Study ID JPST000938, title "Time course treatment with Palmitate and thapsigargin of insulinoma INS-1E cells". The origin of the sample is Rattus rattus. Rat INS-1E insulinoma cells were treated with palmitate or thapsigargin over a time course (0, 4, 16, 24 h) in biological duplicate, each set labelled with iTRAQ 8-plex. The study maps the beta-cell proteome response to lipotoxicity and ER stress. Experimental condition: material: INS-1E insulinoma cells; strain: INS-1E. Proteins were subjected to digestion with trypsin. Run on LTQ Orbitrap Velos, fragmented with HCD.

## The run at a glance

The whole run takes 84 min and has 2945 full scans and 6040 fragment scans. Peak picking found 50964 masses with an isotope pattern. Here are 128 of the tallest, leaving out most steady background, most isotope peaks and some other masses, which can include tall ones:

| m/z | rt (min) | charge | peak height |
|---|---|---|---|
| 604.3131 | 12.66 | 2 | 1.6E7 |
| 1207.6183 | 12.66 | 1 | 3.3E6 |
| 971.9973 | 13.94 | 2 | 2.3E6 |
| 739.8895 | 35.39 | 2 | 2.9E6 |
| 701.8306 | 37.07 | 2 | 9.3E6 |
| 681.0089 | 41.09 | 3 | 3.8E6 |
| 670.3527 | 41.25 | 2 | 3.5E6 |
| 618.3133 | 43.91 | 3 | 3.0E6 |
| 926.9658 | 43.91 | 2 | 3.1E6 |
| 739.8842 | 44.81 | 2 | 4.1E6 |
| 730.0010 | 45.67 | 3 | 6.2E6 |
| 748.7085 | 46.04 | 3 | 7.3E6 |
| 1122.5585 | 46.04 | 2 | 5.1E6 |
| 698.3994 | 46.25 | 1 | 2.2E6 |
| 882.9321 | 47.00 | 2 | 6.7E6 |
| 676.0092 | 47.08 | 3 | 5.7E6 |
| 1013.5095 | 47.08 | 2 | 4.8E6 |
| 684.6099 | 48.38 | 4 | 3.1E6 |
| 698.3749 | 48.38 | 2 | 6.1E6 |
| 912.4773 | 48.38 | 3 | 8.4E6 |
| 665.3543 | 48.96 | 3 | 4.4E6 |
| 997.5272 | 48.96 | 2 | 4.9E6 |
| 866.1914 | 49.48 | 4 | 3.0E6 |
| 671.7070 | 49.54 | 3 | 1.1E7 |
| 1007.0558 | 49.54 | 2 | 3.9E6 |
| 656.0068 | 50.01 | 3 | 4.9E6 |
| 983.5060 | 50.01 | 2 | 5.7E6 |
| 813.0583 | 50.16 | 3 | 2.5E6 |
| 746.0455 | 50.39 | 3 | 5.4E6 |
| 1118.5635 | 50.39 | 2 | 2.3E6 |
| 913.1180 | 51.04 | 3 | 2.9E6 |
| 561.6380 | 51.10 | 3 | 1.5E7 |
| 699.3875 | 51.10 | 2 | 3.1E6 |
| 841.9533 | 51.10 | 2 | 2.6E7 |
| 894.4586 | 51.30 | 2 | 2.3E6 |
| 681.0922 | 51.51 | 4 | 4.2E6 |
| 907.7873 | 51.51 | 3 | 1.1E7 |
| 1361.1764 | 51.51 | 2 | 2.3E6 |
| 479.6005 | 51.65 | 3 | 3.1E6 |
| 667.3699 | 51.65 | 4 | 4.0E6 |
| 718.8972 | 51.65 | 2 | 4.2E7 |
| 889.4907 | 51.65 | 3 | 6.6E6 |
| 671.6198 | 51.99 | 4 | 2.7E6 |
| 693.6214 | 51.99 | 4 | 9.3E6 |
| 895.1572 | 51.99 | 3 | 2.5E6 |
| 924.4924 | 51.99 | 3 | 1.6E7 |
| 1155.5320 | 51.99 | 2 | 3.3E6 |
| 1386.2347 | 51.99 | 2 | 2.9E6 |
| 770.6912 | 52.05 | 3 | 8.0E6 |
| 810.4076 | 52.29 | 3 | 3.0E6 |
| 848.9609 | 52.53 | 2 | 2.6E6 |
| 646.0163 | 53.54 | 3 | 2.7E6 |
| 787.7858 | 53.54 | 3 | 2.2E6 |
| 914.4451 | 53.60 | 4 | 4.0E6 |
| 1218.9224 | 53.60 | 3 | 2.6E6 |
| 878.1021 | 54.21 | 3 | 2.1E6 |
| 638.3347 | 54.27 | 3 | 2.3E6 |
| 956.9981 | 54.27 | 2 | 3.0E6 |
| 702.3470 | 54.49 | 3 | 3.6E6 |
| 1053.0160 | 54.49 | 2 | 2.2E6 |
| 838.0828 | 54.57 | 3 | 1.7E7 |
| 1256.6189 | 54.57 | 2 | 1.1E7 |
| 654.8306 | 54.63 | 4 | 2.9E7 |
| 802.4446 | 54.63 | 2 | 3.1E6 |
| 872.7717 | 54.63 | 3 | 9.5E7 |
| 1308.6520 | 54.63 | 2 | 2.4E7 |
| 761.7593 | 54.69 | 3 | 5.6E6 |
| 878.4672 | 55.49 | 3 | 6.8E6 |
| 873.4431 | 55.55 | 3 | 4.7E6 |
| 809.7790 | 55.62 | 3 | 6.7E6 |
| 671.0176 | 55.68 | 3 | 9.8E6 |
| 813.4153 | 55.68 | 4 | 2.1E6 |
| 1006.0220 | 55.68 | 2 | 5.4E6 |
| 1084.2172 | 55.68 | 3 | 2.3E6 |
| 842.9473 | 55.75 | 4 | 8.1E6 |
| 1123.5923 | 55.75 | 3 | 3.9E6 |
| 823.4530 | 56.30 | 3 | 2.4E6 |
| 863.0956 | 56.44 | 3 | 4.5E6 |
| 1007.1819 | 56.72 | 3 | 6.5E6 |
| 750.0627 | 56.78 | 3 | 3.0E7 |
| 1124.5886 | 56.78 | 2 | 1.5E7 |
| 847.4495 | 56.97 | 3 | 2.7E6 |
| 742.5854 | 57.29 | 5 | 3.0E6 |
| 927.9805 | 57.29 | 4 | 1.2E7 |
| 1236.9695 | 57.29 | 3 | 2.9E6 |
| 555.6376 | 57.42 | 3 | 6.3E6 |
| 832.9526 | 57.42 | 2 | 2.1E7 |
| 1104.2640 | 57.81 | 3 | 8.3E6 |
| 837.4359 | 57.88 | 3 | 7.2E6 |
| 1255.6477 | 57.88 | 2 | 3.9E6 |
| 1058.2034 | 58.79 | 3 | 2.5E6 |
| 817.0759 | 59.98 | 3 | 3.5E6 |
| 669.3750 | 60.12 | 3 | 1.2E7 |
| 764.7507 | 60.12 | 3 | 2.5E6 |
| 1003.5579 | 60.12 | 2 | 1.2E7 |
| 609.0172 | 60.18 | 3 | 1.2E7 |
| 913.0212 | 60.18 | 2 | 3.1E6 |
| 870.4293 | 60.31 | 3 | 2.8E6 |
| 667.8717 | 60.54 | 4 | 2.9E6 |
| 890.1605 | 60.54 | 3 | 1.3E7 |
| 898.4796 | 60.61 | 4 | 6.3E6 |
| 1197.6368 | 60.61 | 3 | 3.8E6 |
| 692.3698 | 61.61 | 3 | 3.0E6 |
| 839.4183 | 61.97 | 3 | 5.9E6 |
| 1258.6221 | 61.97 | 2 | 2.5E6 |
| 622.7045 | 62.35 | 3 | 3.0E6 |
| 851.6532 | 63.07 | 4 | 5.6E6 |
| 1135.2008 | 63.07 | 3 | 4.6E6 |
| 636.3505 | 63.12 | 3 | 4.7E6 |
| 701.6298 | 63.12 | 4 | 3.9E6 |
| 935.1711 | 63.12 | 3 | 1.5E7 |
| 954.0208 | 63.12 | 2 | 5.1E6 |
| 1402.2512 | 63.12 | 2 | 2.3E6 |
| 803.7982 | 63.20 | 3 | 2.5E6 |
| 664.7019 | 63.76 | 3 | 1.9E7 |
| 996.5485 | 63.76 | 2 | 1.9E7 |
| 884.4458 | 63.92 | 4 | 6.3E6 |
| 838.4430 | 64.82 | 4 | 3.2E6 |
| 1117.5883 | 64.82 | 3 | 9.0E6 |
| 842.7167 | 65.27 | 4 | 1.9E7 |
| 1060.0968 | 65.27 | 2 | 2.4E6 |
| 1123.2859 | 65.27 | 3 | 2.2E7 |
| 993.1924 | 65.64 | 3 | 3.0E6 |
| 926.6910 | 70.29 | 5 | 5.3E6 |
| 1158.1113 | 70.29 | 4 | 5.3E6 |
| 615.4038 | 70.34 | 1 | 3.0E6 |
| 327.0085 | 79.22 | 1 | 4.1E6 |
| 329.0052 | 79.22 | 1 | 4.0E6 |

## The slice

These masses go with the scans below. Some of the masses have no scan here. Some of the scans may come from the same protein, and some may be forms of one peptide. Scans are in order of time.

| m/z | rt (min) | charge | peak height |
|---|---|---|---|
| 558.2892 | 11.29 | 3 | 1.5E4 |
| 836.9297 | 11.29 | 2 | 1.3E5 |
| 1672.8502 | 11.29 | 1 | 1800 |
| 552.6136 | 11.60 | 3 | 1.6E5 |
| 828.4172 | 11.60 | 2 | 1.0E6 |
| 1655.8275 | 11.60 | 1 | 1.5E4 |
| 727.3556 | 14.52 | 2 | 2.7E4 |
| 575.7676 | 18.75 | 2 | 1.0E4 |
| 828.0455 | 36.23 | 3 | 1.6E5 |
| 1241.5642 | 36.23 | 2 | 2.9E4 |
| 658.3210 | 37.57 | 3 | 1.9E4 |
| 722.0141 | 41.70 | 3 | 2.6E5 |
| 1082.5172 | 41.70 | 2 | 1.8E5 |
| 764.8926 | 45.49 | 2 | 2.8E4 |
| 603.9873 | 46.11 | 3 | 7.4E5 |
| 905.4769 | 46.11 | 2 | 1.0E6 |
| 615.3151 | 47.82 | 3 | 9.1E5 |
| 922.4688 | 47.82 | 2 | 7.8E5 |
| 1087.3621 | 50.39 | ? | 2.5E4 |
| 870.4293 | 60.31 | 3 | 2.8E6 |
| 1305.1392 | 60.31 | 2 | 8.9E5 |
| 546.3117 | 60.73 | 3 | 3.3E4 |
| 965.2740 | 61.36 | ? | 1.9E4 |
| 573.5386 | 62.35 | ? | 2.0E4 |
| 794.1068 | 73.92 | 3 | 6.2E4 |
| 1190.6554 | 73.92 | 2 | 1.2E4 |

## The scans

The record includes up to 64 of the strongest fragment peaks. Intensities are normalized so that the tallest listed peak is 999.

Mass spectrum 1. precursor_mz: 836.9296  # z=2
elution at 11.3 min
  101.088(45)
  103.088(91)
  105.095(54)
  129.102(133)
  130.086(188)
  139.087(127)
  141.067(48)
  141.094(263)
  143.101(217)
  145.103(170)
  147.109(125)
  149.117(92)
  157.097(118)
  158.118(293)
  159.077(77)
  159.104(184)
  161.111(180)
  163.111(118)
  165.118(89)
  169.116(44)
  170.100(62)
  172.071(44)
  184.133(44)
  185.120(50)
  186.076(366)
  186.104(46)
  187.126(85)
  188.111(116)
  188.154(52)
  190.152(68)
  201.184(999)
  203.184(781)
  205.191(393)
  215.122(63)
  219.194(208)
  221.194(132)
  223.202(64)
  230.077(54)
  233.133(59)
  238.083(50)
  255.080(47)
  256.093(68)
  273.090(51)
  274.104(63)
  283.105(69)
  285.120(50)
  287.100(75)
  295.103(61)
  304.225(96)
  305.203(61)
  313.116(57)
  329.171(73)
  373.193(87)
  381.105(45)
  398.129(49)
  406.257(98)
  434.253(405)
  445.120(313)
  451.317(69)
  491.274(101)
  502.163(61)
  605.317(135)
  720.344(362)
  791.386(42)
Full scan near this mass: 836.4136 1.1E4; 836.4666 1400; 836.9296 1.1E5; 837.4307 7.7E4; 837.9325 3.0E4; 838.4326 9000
Candidate sequences:
1. [iTRAQ8plex]-EGNDATGDGTK[iTRAQ8plex]: 90%
Peaks accounted for:
406.257: a1
434.253: b1
451.317: y1
491.274: b2
605.317: b3
720.344: b4
791.386: b5

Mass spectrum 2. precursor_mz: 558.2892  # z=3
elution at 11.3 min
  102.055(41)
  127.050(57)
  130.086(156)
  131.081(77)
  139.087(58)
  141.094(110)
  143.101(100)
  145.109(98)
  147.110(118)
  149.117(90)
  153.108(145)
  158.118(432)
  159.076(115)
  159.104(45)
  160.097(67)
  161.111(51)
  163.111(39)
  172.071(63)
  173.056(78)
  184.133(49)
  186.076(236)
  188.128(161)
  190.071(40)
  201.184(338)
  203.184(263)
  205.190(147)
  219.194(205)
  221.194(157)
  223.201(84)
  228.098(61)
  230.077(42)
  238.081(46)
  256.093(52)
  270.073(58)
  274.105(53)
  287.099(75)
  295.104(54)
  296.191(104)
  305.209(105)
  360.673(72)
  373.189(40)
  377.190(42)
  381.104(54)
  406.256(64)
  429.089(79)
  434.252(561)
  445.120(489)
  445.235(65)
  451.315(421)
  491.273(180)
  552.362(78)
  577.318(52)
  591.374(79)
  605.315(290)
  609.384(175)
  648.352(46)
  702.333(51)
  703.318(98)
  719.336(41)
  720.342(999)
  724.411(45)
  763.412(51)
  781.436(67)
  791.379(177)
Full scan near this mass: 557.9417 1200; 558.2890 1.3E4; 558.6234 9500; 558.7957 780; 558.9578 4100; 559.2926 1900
Same neutral mass as scan 1, in a different charge state and at about the same time. Recurring here: that scan's b1, b2, b3, b4, b5 and y1.
Candidate sequences:
1. [iTRAQ8plex]-EGNDATGDGTK[iTRAQ8plex]: 99%
Peaks accounted for:
102.055: imm E
131.081: int TG-CO
159.076: int TG
172.071: int GN
173.056: int GD
230.077: int ND
256.093: int TGD-H2O
274.105: int TGD
287.099: int GND
296.191: y3-H2O++
305.209: intact tag
406.256: a1
434.252: b1
451.315: y1
491.273: b2
552.362: y2
577.318: a3
591.374: y3-H2O
605.315: b3
609.384: y3
702.333: b4-H2O
703.318: b4-NH3
720.342: b4
724.411: y4
781.436: y5
791.379: b5

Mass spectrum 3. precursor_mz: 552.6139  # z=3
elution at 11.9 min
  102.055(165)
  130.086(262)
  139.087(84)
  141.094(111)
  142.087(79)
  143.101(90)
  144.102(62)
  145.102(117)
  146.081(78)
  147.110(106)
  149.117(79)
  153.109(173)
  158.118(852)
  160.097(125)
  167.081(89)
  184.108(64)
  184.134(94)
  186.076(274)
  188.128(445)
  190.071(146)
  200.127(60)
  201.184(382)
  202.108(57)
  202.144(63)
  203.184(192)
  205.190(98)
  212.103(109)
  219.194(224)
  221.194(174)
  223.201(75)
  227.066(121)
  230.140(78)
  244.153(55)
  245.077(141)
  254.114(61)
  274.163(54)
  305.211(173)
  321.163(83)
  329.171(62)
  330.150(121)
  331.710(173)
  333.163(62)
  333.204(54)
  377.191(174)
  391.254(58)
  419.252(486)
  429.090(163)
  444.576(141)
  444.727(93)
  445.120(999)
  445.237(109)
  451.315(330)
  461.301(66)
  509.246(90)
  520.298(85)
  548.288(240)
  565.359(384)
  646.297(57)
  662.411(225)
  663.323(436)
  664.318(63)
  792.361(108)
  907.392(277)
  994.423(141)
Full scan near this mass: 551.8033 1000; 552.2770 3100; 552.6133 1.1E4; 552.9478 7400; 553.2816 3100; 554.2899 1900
Candidate sequences:
1. [iTRAQ8plex]-NEDEDSPNK[iTRAQ8plex]: 99%
Peaks accounted for:
102.055: imm E
305.211: intact tag
331.710: y3++
419.252: b1
451.315: y1
520.298: a2
565.359: y2
646.297: b3-NH3
662.411: y3
663.323: b3
664.318: b3 iso1
792.361: b4
907.392: b5
994.423: b6

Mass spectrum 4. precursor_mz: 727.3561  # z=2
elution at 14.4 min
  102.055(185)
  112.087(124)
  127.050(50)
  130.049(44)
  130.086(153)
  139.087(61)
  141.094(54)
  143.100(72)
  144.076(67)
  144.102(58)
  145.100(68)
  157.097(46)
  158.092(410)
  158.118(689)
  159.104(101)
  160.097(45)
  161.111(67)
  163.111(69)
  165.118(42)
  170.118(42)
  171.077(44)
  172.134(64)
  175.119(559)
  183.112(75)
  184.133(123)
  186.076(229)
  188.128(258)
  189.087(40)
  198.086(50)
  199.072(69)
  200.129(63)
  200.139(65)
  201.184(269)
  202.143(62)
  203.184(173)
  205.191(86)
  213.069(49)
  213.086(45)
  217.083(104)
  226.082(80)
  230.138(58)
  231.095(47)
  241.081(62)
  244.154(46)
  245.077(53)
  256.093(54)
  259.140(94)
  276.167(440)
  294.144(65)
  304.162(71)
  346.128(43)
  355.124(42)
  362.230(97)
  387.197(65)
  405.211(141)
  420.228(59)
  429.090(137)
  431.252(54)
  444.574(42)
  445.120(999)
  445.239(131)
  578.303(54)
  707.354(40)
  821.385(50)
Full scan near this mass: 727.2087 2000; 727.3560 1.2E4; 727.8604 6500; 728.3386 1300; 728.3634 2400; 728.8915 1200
Candidate sequences:
1. [iTRAQ8plex]-GSEENLDETR: 99%
Peaks accounted for:
102.055: imm E
112.087: imm R-NH3
158.092: y1-NH3
175.119: y1
259.140: y2-NH3
276.167: y2
346.128: int SEE
362.230: b1
387.197: y3-H2O
405.211: y3
431.252: b2-H2O
578.303: b3
707.354: b4
821.385: b5

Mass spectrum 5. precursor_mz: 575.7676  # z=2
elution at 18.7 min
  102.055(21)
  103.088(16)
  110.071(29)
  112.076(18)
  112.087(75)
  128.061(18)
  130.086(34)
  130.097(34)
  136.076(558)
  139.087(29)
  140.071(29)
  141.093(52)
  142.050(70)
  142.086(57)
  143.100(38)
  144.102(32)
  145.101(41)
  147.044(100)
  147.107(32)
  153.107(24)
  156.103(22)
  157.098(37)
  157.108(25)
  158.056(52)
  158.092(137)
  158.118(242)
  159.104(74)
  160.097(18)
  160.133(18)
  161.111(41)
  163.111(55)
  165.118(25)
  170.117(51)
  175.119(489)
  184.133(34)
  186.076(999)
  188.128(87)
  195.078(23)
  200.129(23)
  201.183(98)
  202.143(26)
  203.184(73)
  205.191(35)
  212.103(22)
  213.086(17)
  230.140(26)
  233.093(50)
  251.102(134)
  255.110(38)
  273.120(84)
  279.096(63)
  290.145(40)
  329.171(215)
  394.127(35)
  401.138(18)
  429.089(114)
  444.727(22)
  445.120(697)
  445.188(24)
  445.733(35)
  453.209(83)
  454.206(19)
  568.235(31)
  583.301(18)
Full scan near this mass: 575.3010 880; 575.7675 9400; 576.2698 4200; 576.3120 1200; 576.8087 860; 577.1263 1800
Candidate sequences: unknown

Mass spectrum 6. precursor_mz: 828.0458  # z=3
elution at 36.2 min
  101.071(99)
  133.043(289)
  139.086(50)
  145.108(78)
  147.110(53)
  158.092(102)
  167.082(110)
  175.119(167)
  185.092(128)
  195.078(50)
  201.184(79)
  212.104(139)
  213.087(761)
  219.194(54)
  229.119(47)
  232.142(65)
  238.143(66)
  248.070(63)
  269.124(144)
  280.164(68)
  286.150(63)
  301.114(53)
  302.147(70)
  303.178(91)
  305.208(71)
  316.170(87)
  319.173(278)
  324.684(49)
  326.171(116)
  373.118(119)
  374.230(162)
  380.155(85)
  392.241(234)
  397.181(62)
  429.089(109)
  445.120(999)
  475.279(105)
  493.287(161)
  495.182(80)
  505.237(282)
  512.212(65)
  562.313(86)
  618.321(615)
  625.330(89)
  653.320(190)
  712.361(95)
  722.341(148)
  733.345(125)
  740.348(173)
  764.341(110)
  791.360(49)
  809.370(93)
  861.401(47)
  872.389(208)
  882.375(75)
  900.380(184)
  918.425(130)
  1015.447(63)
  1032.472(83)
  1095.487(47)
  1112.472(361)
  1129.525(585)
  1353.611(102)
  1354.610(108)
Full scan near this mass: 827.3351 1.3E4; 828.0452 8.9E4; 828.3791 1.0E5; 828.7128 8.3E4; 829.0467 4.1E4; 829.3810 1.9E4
Candidate sequences:
1. [iTRAQ8plex]-STC[Carbamidomethyl]SC[Carbamidomethyl]PDLQPNGQDLGESGR: 99%
Peaks accounted for:
101.071: imm Q
133.043: imm C(cam)
158.092: y1-NH3
175.119: y1
185.092: int PD-CO
212.104: int PN
213.087: int PD
229.119: int DL
232.142: y2
248.070: int C[Carbamidomethyl]S
269.124: int PNG
301.114: int GQD
302.147: y3-NH3
305.208: intact tag
319.173: y3
326.171: int PDL
373.118: int C[Carbamidomethyl]PD
392.241: b1
397.181: int QPNG
475.279: b2-H2O
493.287: b2
505.237: y5
512.212: int PNGQD
618.321: y6
625.330: a3
653.320: b3
712.361: a4
722.341: b4-H2O
733.345: y7
740.348: b4
861.401: y8
872.389: a5
882.375: b5-H2O
900.380: b5
918.425: y9
1015.447: y10-NH3
1032.472: y10
1112.472: b7
1129.525: y11
1353.611: b9
1354.610: b9 iso1

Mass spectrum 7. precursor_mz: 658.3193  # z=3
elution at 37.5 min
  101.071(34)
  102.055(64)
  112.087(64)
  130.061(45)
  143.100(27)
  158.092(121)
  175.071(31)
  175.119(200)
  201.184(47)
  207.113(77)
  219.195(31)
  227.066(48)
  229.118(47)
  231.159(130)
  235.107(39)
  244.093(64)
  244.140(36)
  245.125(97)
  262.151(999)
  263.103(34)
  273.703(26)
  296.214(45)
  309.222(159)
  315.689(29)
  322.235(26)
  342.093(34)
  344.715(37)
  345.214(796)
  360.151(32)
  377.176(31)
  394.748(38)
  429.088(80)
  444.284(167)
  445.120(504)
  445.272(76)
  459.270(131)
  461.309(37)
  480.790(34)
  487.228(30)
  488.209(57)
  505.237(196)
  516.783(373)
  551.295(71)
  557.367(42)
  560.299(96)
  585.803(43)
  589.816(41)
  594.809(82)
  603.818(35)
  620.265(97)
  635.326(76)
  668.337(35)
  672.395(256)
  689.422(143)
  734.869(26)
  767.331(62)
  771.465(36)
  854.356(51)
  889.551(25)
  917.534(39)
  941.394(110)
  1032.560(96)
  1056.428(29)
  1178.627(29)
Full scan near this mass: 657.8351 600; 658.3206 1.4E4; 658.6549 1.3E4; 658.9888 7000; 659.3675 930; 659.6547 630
Candidate sequences:
1. [iTRAQ8plex]-RLDVEDSSFDQDSR: 99%
Peaks accounted for:
101.071: imm Q
102.055: imm E
112.087: imm R-NH3
158.092: y1-NH3
175.071: int SS
175.119: y1
207.113: int SF-CO
229.118: int LD
231.159: b1++
235.107: int SF
244.093: int DQ
244.140: y2-H2O
245.125: y2-NH3
262.151: y2
263.103: int FD
345.214: b3++
360.151: y3-NH3
377.176: y3
394.748: b4++
459.270: b5++
461.309: b1
487.228: y4-H2O
488.209: y4-NH3
505.237: y4
516.783: b6++
551.295: b7-H2O++
557.367: b2-NH3
560.299: b7++
594.809: b8-H2O++
603.818: b8++
620.265: y5
668.337: b9-H2O++
672.395: b3-NH3
689.422: b3
734.869: b10++
767.331: y6
771.465: b4-NH3
854.356: y7
889.551: a5
917.534: b5
941.394: y8
1032.560: b6
1056.428: y9

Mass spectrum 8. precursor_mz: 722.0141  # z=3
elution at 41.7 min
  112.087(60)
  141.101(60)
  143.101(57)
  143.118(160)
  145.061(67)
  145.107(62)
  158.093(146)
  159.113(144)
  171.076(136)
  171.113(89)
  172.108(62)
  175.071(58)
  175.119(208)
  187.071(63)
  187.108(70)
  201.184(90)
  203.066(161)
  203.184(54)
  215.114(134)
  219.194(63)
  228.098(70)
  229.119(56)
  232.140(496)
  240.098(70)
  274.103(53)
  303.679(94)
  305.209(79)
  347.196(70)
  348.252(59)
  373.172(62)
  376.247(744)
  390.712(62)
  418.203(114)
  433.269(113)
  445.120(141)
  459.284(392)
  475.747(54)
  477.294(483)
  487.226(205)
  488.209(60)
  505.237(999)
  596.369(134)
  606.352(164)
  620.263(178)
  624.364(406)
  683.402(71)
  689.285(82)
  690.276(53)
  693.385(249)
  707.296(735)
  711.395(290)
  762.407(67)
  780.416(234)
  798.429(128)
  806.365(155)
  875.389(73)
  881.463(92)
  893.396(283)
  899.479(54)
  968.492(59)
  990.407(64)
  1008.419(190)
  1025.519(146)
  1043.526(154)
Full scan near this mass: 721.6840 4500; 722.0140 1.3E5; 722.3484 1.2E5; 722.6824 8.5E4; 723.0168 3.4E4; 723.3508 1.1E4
Candidate sequences:
1. [iTRAQ8plex]-ATFSSTSGLDSVSDSGEGR: 99%
Peaks accounted for:
112.087: imm R-NH3
143.118: int GL-CO
145.061: int SG
158.093: y1-NH3
159.113: int SV-CO
171.113: int GL
175.071: int SS
175.119: y1
187.071: int GE
187.108: int SV
203.066: int DS
215.114: y2-NH3
229.119: int LD
232.140: y2
274.103: int SGE
305.209: intact tag
348.252: a1
373.172: int SGLD
376.247: b1
418.203: y4
459.284: b2-H2O
477.294: b2
487.226: y5-H2O
488.209: y5-NH3
505.237: y5
596.369: a3
606.352: b3-H2O
620.263: y6
624.364: b3
683.402: a4
689.285: y7-H2O
690.276: y7-NH3
693.385: b4-H2O
707.296: y7
711.395: b4
780.416: b5-H2O
798.429: b5
806.365: y8
875.389: y9-H2O
881.463: b6-H2O
893.396: y9
899.479: b6
968.492: b7-H2O
990.407: y10-H2O
1008.419: y10
1025.519: b8-H2O
1043.526: b8

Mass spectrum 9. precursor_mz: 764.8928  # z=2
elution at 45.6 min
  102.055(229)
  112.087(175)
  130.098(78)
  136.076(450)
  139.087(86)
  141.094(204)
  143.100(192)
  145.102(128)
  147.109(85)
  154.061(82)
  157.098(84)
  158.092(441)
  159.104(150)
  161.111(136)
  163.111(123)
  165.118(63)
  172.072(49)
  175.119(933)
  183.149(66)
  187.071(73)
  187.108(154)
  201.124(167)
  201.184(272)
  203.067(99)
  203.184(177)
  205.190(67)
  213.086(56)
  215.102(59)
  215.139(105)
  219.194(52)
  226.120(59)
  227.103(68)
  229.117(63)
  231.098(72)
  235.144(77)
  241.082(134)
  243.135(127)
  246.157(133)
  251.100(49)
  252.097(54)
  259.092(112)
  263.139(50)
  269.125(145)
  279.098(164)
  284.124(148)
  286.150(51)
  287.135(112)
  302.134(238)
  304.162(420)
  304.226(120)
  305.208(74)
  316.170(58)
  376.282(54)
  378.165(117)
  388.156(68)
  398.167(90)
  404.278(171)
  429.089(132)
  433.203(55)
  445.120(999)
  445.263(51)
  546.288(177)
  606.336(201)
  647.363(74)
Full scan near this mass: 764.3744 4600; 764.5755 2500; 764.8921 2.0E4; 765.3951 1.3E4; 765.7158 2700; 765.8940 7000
Candidate sequences:
1. [iTRAQ8plex]-VSDVYDIEER: 99%
Peaks accounted for:
102.055: imm E
112.087: imm R-NH3
136.076: imm Y
158.092: y1-NH3
175.119: y1
284.124: int SDV-H2O
286.150: y2-H2O
287.135: y2-NH3
302.134: int SDV
304.162: y2
305.208: intact tag
376.282: a1
378.165: int DVY
404.278: b1
433.203: y3
546.288: y4
606.336: b3

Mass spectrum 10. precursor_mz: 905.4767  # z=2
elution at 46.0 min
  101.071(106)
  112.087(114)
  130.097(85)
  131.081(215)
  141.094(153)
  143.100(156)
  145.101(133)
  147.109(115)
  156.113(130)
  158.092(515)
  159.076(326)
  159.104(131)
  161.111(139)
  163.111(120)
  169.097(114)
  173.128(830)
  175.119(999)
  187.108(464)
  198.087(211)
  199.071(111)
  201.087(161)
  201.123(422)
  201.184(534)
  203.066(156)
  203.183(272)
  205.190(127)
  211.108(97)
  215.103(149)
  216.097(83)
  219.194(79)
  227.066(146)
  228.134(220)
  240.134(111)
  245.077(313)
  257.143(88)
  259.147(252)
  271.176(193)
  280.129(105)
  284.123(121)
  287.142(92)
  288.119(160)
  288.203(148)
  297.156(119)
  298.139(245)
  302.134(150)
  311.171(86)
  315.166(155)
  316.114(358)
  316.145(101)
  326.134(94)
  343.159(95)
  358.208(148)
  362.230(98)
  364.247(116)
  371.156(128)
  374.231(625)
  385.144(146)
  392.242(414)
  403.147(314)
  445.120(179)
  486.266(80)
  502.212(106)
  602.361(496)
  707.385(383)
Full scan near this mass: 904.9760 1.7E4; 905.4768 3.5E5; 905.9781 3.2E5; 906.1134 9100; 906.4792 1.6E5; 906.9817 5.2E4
Candidate sequences:
1. [iTRAQ8plex]-SLSDVSAEDVQSLR: 90%
Peaks accounted for:
101.071: imm Q
112.087: imm R-NH3
158.092: y1-NH3
175.119: y1
271.176: y2-NH3
284.123: int SDV-H2O
288.119: int SAE
288.203: y2
297.156: int VQS-H2O
298.139: int LSD-H2O
302.134: int SDV
315.166: int VQS
316.114: int AED
316.145: int LSD
343.159: int DVQ
358.208: y3-NH3
364.247: a1
392.242: b1
403.147: int SAED
486.266: y4-NH3
602.361: y5
707.385: b4

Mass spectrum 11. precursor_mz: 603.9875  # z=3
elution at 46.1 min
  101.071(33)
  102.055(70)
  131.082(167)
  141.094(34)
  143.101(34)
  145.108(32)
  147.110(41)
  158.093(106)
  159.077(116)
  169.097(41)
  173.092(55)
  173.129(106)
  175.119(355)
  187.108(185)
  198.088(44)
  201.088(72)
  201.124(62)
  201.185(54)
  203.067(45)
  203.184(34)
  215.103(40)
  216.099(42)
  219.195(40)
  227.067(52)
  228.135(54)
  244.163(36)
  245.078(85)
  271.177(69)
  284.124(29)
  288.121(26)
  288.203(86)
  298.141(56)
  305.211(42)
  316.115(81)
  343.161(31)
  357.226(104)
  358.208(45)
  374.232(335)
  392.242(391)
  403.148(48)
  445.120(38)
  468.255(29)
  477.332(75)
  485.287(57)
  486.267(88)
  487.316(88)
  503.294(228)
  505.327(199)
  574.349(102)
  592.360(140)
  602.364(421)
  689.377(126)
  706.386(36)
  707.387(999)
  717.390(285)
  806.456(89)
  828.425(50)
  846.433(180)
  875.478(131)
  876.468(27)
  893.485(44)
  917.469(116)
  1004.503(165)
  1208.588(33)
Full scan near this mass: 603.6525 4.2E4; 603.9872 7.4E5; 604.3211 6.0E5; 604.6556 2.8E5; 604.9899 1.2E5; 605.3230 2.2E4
Same neutral mass as scan 10, in a different charge state and at about the same time. Shared peaks include scan 10's b1, b4, y1, y2 and y5.
Candidate sequences:
1. [iTRAQ8plex]-SLSDVSAEDVQSLR: 99%
Peaks accounted for:
101.071: imm Q
102.055: imm E
131.082: int SA-CO
158.093: y1-NH3
159.077: int SA
169.097: int VS-H2O
173.092: int AE-CO
173.129: int LS-CO
175.119: y1
187.108: int VS
198.088: int QS-H2O
201.088: int AE
201.124: int LS
203.067: int SD
215.103: int DV
216.099: int QS
227.067: int ED-H2O
228.135: int VQ
245.078: int ED
271.177: y2-NH3
288.121: int SAE
288.203: y2
305.211: intact tag
316.115: int AED
343.161: int DVQ
357.226: y3-H2O
358.208: y3-NH3
392.242: b1
403.148: int SAED
477.332: a2
485.287: y4-H2O
486.267: y4-NH3
487.316: b2-H2O
503.294: y4
505.327: b2
574.349: b3-H2O
592.360: b3
602.364: y5
689.377: b4-H2O
707.387: b4
717.390: y6
806.456: b5
828.425: y7-H2O
846.433: y7
875.478: b6-H2O
876.468: b6-H2O iso1
893.485: b6
917.469: y8
1004.503: y9
1208.588: b9

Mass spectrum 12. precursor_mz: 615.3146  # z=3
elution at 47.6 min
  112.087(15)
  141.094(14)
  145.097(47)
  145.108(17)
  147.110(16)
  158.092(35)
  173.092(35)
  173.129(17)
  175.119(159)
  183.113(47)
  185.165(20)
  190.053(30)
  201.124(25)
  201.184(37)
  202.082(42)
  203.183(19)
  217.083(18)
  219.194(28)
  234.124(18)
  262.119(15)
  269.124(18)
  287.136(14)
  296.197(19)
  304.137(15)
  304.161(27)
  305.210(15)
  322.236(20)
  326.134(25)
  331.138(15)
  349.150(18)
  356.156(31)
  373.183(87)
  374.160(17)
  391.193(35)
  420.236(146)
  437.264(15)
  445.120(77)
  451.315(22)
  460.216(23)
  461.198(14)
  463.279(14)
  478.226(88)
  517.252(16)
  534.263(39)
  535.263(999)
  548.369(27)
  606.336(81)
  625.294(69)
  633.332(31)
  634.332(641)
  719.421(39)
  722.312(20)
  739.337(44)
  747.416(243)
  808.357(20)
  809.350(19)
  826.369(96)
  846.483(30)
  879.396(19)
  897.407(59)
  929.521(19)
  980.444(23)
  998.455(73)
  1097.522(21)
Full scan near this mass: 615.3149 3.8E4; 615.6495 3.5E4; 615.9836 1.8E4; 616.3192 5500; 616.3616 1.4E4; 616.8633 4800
Candidate sequences:
1. [iTRAQ8plex]-DDVIVTASNFSSER: 99%
Peaks accounted for:
112.087: imm R-NH3
145.097: int TA-CO
158.092: y1-NH3
173.092: int TA
173.129: int VT-CO
175.119: y1
183.113: int VT-H2O
201.124: int VT
202.082: int SN
217.083: int SE
234.124: int NF-CO
262.119: int NF
287.136: y2-NH3
304.161: y2
305.210: intact tag
331.138: int SNF-H2O
349.150: int SNF
373.183: y3-H2O
391.193: y3
420.236: b1
460.216: y4-H2O
461.198: y4-NH3
478.226: y4
517.252: b2-H2O
535.263: b2
606.336: a3
625.294: y5
634.332: b3
719.421: a4
722.312: y6-NH3
739.337: y6
747.416: b4
808.357: y7-H2O
809.350: y7-NH3
826.369: y7
846.483: b5
879.396: y8-H2O
897.407: y8
929.521: b6-H2O
980.444: y9-H2O
998.455: y9
1097.522: y10

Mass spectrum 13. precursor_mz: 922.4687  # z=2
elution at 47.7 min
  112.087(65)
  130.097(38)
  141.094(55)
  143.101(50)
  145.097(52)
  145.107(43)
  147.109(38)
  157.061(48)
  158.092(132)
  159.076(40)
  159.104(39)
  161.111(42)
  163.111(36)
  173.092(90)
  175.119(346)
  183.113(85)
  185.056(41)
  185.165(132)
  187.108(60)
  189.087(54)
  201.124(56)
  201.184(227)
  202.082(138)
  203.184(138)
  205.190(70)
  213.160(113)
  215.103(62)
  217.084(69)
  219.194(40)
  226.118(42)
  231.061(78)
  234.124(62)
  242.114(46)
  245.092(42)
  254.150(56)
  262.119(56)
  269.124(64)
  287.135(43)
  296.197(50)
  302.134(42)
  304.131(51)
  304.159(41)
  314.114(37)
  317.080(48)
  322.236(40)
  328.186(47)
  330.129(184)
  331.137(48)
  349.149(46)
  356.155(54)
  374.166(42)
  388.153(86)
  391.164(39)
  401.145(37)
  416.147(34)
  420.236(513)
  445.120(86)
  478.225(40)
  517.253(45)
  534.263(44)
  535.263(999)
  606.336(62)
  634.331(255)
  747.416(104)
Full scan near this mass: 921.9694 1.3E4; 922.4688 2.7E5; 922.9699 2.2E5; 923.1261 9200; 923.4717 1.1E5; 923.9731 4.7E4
Same neutral mass as scan 12, in a different charge state and at about the same time. Recurring here: that scan's b1, b2, b3, b4, y1, y2 and y4.
Candidate sequences:
1. [iTRAQ8plex]-DDVIVTASNFSSER: 99%
Peaks accounted for:
112.087: imm R-NH3
145.097: int TA-CO
158.092: y1-NH3
159.076: int AS
173.092: int TA
175.119: y1
183.113: int VT-H2O
185.165: int VI-CO
187.108: int DV-CO
189.087: int SE-CO
201.124: int VT
202.082: int SN
213.160: int VI
215.103: int DV
217.084: int SE
234.124: int NF-CO
262.119: int NF
287.135: y2-NH3
304.159: y2
328.186: int DVI
331.137: int SNF-H2O
349.149: int SNF
374.166: y3-NH3
420.236: b1
478.225: y4
517.253: b2-H2O
535.263: b2
606.336: a3
634.331: b3
747.416: b4

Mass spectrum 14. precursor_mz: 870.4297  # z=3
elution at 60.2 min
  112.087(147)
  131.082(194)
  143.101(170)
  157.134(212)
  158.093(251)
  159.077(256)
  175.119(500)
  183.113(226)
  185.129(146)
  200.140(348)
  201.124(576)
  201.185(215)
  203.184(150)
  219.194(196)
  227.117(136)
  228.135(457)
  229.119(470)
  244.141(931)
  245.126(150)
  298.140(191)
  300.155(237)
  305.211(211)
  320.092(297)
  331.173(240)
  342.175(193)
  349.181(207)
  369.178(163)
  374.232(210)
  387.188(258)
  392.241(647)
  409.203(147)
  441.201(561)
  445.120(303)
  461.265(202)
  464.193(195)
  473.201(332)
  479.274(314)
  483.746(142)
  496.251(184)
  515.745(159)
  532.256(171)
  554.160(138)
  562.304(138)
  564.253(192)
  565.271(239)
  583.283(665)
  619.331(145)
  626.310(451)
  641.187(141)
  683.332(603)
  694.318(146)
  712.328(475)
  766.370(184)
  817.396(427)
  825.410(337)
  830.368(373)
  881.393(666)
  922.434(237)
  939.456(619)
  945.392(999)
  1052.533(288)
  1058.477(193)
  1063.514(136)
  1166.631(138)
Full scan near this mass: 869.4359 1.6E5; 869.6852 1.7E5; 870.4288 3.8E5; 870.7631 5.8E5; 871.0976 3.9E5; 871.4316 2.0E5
Candidate sequences:
1. [iTRAQ8plex]-SSM[Oxidation]GM[Oxidation]DISAIDLINIESFSSR: 99%
Peaks accounted for:
112.087: imm R-NH3
131.082: int SA-CO
157.134: int AI-CO
158.093: y1-NH3
159.077: int SA
175.119: y1
183.113: int IS-H2O
185.129: int AI
200.140: int IN-CO
201.124: int IS
228.135: int IN
229.119: int DI
244.141: y2-H2O
245.126: y2-NH3
300.155: int AID
305.211: intact tag
320.092: int GM[Oxidation]D
331.173: y3-H2O
349.181: y3
387.188: int DISA
392.241: b1
461.265: b2-H2O
479.274: b2
496.251: y4
562.304: b3-CH4SO
565.271: y5-H2O
583.283: y5
619.331: b4-CH4SO
626.310: b3
683.332: b4
694.318: y6-H2O
712.328: y6
766.370: b5-CH4SO
825.410: y7
830.368: b5
881.393: b6-CH4SO
922.434: y8-NH3
939.456: y8
945.392: b6
1052.533: y9
1058.477: b7

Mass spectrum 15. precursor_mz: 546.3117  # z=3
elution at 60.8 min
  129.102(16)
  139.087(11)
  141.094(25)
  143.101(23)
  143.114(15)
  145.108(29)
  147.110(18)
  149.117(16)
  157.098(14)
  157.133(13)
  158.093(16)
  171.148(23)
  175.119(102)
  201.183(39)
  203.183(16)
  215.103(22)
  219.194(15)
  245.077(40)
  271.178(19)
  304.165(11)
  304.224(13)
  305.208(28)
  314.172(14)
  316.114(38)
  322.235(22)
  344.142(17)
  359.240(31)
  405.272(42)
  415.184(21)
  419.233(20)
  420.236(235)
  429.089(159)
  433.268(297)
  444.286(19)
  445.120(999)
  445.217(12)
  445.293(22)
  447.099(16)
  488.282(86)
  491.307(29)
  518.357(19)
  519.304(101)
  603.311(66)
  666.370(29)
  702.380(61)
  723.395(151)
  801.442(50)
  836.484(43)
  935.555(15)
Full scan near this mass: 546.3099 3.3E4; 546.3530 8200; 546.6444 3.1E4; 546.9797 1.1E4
Candidate sequences:
1. [iTRAQ8plex]-DVFGIVVDEAIR: 99%
Peaks accounted for:
158.093: y1-NH3
175.119: y1
271.178: y2-NH3
304.165: int VFG
305.208: intact tag
314.172: int VVD
316.114: int DEA
344.142: int VDE
359.240: y3
415.184: int VDEA
420.236: b1
488.282: y4
491.307: a2
519.304: b2
603.311: y5
666.370: b3
702.380: y6
723.395: b4
801.442: y7
836.484: b5
935.555: b6

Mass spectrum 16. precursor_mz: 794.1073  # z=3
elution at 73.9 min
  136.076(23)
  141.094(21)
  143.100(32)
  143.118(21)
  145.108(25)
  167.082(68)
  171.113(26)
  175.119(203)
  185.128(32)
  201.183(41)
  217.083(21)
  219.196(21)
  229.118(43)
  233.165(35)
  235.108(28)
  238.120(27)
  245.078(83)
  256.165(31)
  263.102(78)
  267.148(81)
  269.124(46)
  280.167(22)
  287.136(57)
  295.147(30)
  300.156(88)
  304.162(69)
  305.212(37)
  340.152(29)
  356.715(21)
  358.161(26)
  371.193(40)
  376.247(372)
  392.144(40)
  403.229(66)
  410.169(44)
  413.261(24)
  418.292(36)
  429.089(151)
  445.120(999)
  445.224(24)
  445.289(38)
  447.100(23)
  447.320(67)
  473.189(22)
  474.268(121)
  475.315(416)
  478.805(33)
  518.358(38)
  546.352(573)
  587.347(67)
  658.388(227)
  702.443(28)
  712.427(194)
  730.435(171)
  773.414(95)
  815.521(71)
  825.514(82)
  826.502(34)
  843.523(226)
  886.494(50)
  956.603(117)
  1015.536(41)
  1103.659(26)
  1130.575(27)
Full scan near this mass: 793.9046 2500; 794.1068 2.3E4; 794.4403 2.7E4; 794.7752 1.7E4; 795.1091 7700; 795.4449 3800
Candidate sequences:
1. [iTRAQ8plex]-AVAPSIIFFDELDALAVER: 99%
Peaks accounted for:
143.118: int VA-CO
171.113: int VA
175.119: y1
185.128: int AL
217.083: int DE-CO
229.118: y4-NH3++
235.108: int FD-CO
245.078: int DE
256.165: int ALA
263.102: int FD
267.148: int FF-CO
287.136: y2-NH3
295.147: int FF
300.156: int LDA
304.162: y2
305.212: intact tag
340.152: int DEL-H2O
358.161: int DEL
371.193: int DALA
376.247: b1
392.144: int FDE
403.229: y3
410.169: int FFD
447.320: a2
473.189: int DELD
474.268: y4
475.315: b2
518.358: a3
546.352: b3
587.347: y5
658.388: y6
702.443: a5
712.427: b5-H2O
730.435: b5
773.414: y7
815.521: a6
825.514: b6-H2O
843.523: b6
886.494: y8
956.603: b7
1015.536: y9
1103.659: b8
1130.575: y10

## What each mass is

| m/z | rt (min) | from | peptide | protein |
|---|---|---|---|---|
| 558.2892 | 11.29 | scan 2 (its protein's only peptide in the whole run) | [iTRAQ8plex]-EGNDATGDGTK[iTRAQ8plex] | Nars1 (rests on one peptide) |
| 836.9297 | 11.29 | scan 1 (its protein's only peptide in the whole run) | [iTRAQ8plex]-EGNDATGDGTK[iTRAQ8plex] | Nars1 (rests on one peptide) |
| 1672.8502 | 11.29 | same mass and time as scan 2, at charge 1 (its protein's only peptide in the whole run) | [iTRAQ8plex]-EGNDATGDGTK[iTRAQ8plex] | Nars1 (rests on one peptide) |
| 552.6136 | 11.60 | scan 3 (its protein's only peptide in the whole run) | [iTRAQ8plex]-NEDEDSPNK[iTRAQ8plex] | Rpl31 (rests on one peptide) |
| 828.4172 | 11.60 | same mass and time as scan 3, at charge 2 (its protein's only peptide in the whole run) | [iTRAQ8plex]-NEDEDSPNK[iTRAQ8plex] | Rpl31 (rests on one peptide) |
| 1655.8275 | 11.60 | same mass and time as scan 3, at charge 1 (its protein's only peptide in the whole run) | [iTRAQ8plex]-NEDEDSPNK[iTRAQ8plex] | Rpl31 (rests on one peptide) |
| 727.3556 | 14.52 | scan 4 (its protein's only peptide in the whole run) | [iTRAQ8plex]-GSEENLDETR | Add1 (rests on one peptide) |
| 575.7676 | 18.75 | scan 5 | unlabelled | - |
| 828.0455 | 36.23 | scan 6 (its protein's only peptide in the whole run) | [iTRAQ8plex]-STC[Carbamidomethyl]SC[Carbamidomethyl]PDLQPNGQDLGESGR | Nrdc (rests on one peptide) |
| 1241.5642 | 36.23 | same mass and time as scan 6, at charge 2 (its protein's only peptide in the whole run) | [iTRAQ8plex]-STC[Carbamidomethyl]SC[Carbamidomethyl]PDLQPNGQDLGESGR | Nrdc (rests on one peptide) |
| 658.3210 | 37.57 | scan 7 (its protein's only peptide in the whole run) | [iTRAQ8plex]-RLDVEDSSFDQDSR | Ablim2 (rests on one peptide) |
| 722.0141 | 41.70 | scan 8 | [iTRAQ8plex]-ATFSSTSGLDSVSDSGEGR | Lmo7 |
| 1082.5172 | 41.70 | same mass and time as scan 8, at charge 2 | [iTRAQ8plex]-ATFSSTSGLDSVSDSGEGR | Lmo7 |
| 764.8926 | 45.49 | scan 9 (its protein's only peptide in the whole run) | [iTRAQ8plex]-VSDVYDIEER | Mylk (rests on one peptide) |
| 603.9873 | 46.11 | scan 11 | [iTRAQ8plex]-SLSDVSAEDVQSLR | Lmo7 |
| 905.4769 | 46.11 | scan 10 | [iTRAQ8plex]-SLSDVSAEDVQSLR | Lmo7 |
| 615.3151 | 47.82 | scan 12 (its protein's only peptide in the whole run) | [iTRAQ8plex]-DDVIVTASNFSSER | Gtpbp1 (rests on one peptide) |
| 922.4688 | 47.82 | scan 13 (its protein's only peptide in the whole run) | [iTRAQ8plex]-DDVIVTASNFSSER | Gtpbp1 (rests on one peptide) |
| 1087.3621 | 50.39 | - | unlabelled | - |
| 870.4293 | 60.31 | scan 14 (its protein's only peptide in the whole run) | [iTRAQ8plex]-SSM[Oxidation]GM[Oxidation]DISAIDLINIESFSSR | Nop56 (rests on one peptide) |
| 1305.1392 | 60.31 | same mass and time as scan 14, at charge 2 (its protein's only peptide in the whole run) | [iTRAQ8plex]-SSM[Oxidation]GM[Oxidation]DISAIDLINIESFSSR | Nop56 (rests on one peptide) |
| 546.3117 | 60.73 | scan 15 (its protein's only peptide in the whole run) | [iTRAQ8plex]-DVFGIVVDEAIR | Csad (rests on one peptide) |
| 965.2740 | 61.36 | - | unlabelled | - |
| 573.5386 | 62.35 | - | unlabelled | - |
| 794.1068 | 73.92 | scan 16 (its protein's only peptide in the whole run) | [iTRAQ8plex]-AVAPSIIFFDELDALAVER | Afg2a (rests on one peptide) |
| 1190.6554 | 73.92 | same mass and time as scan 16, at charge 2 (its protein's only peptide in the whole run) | [iTRAQ8plex]-AVAPSIIFFDELDALAVER | Afg2a (rests on one peptide) |

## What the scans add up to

- Scans 8, 10 and 11: 2 peptides of LIM domain 7 (Lmo7, A0ABK0LP56, Rattus norvegicus). These scans cover residues 652-665 and 1033-1051 of its 1729 residues.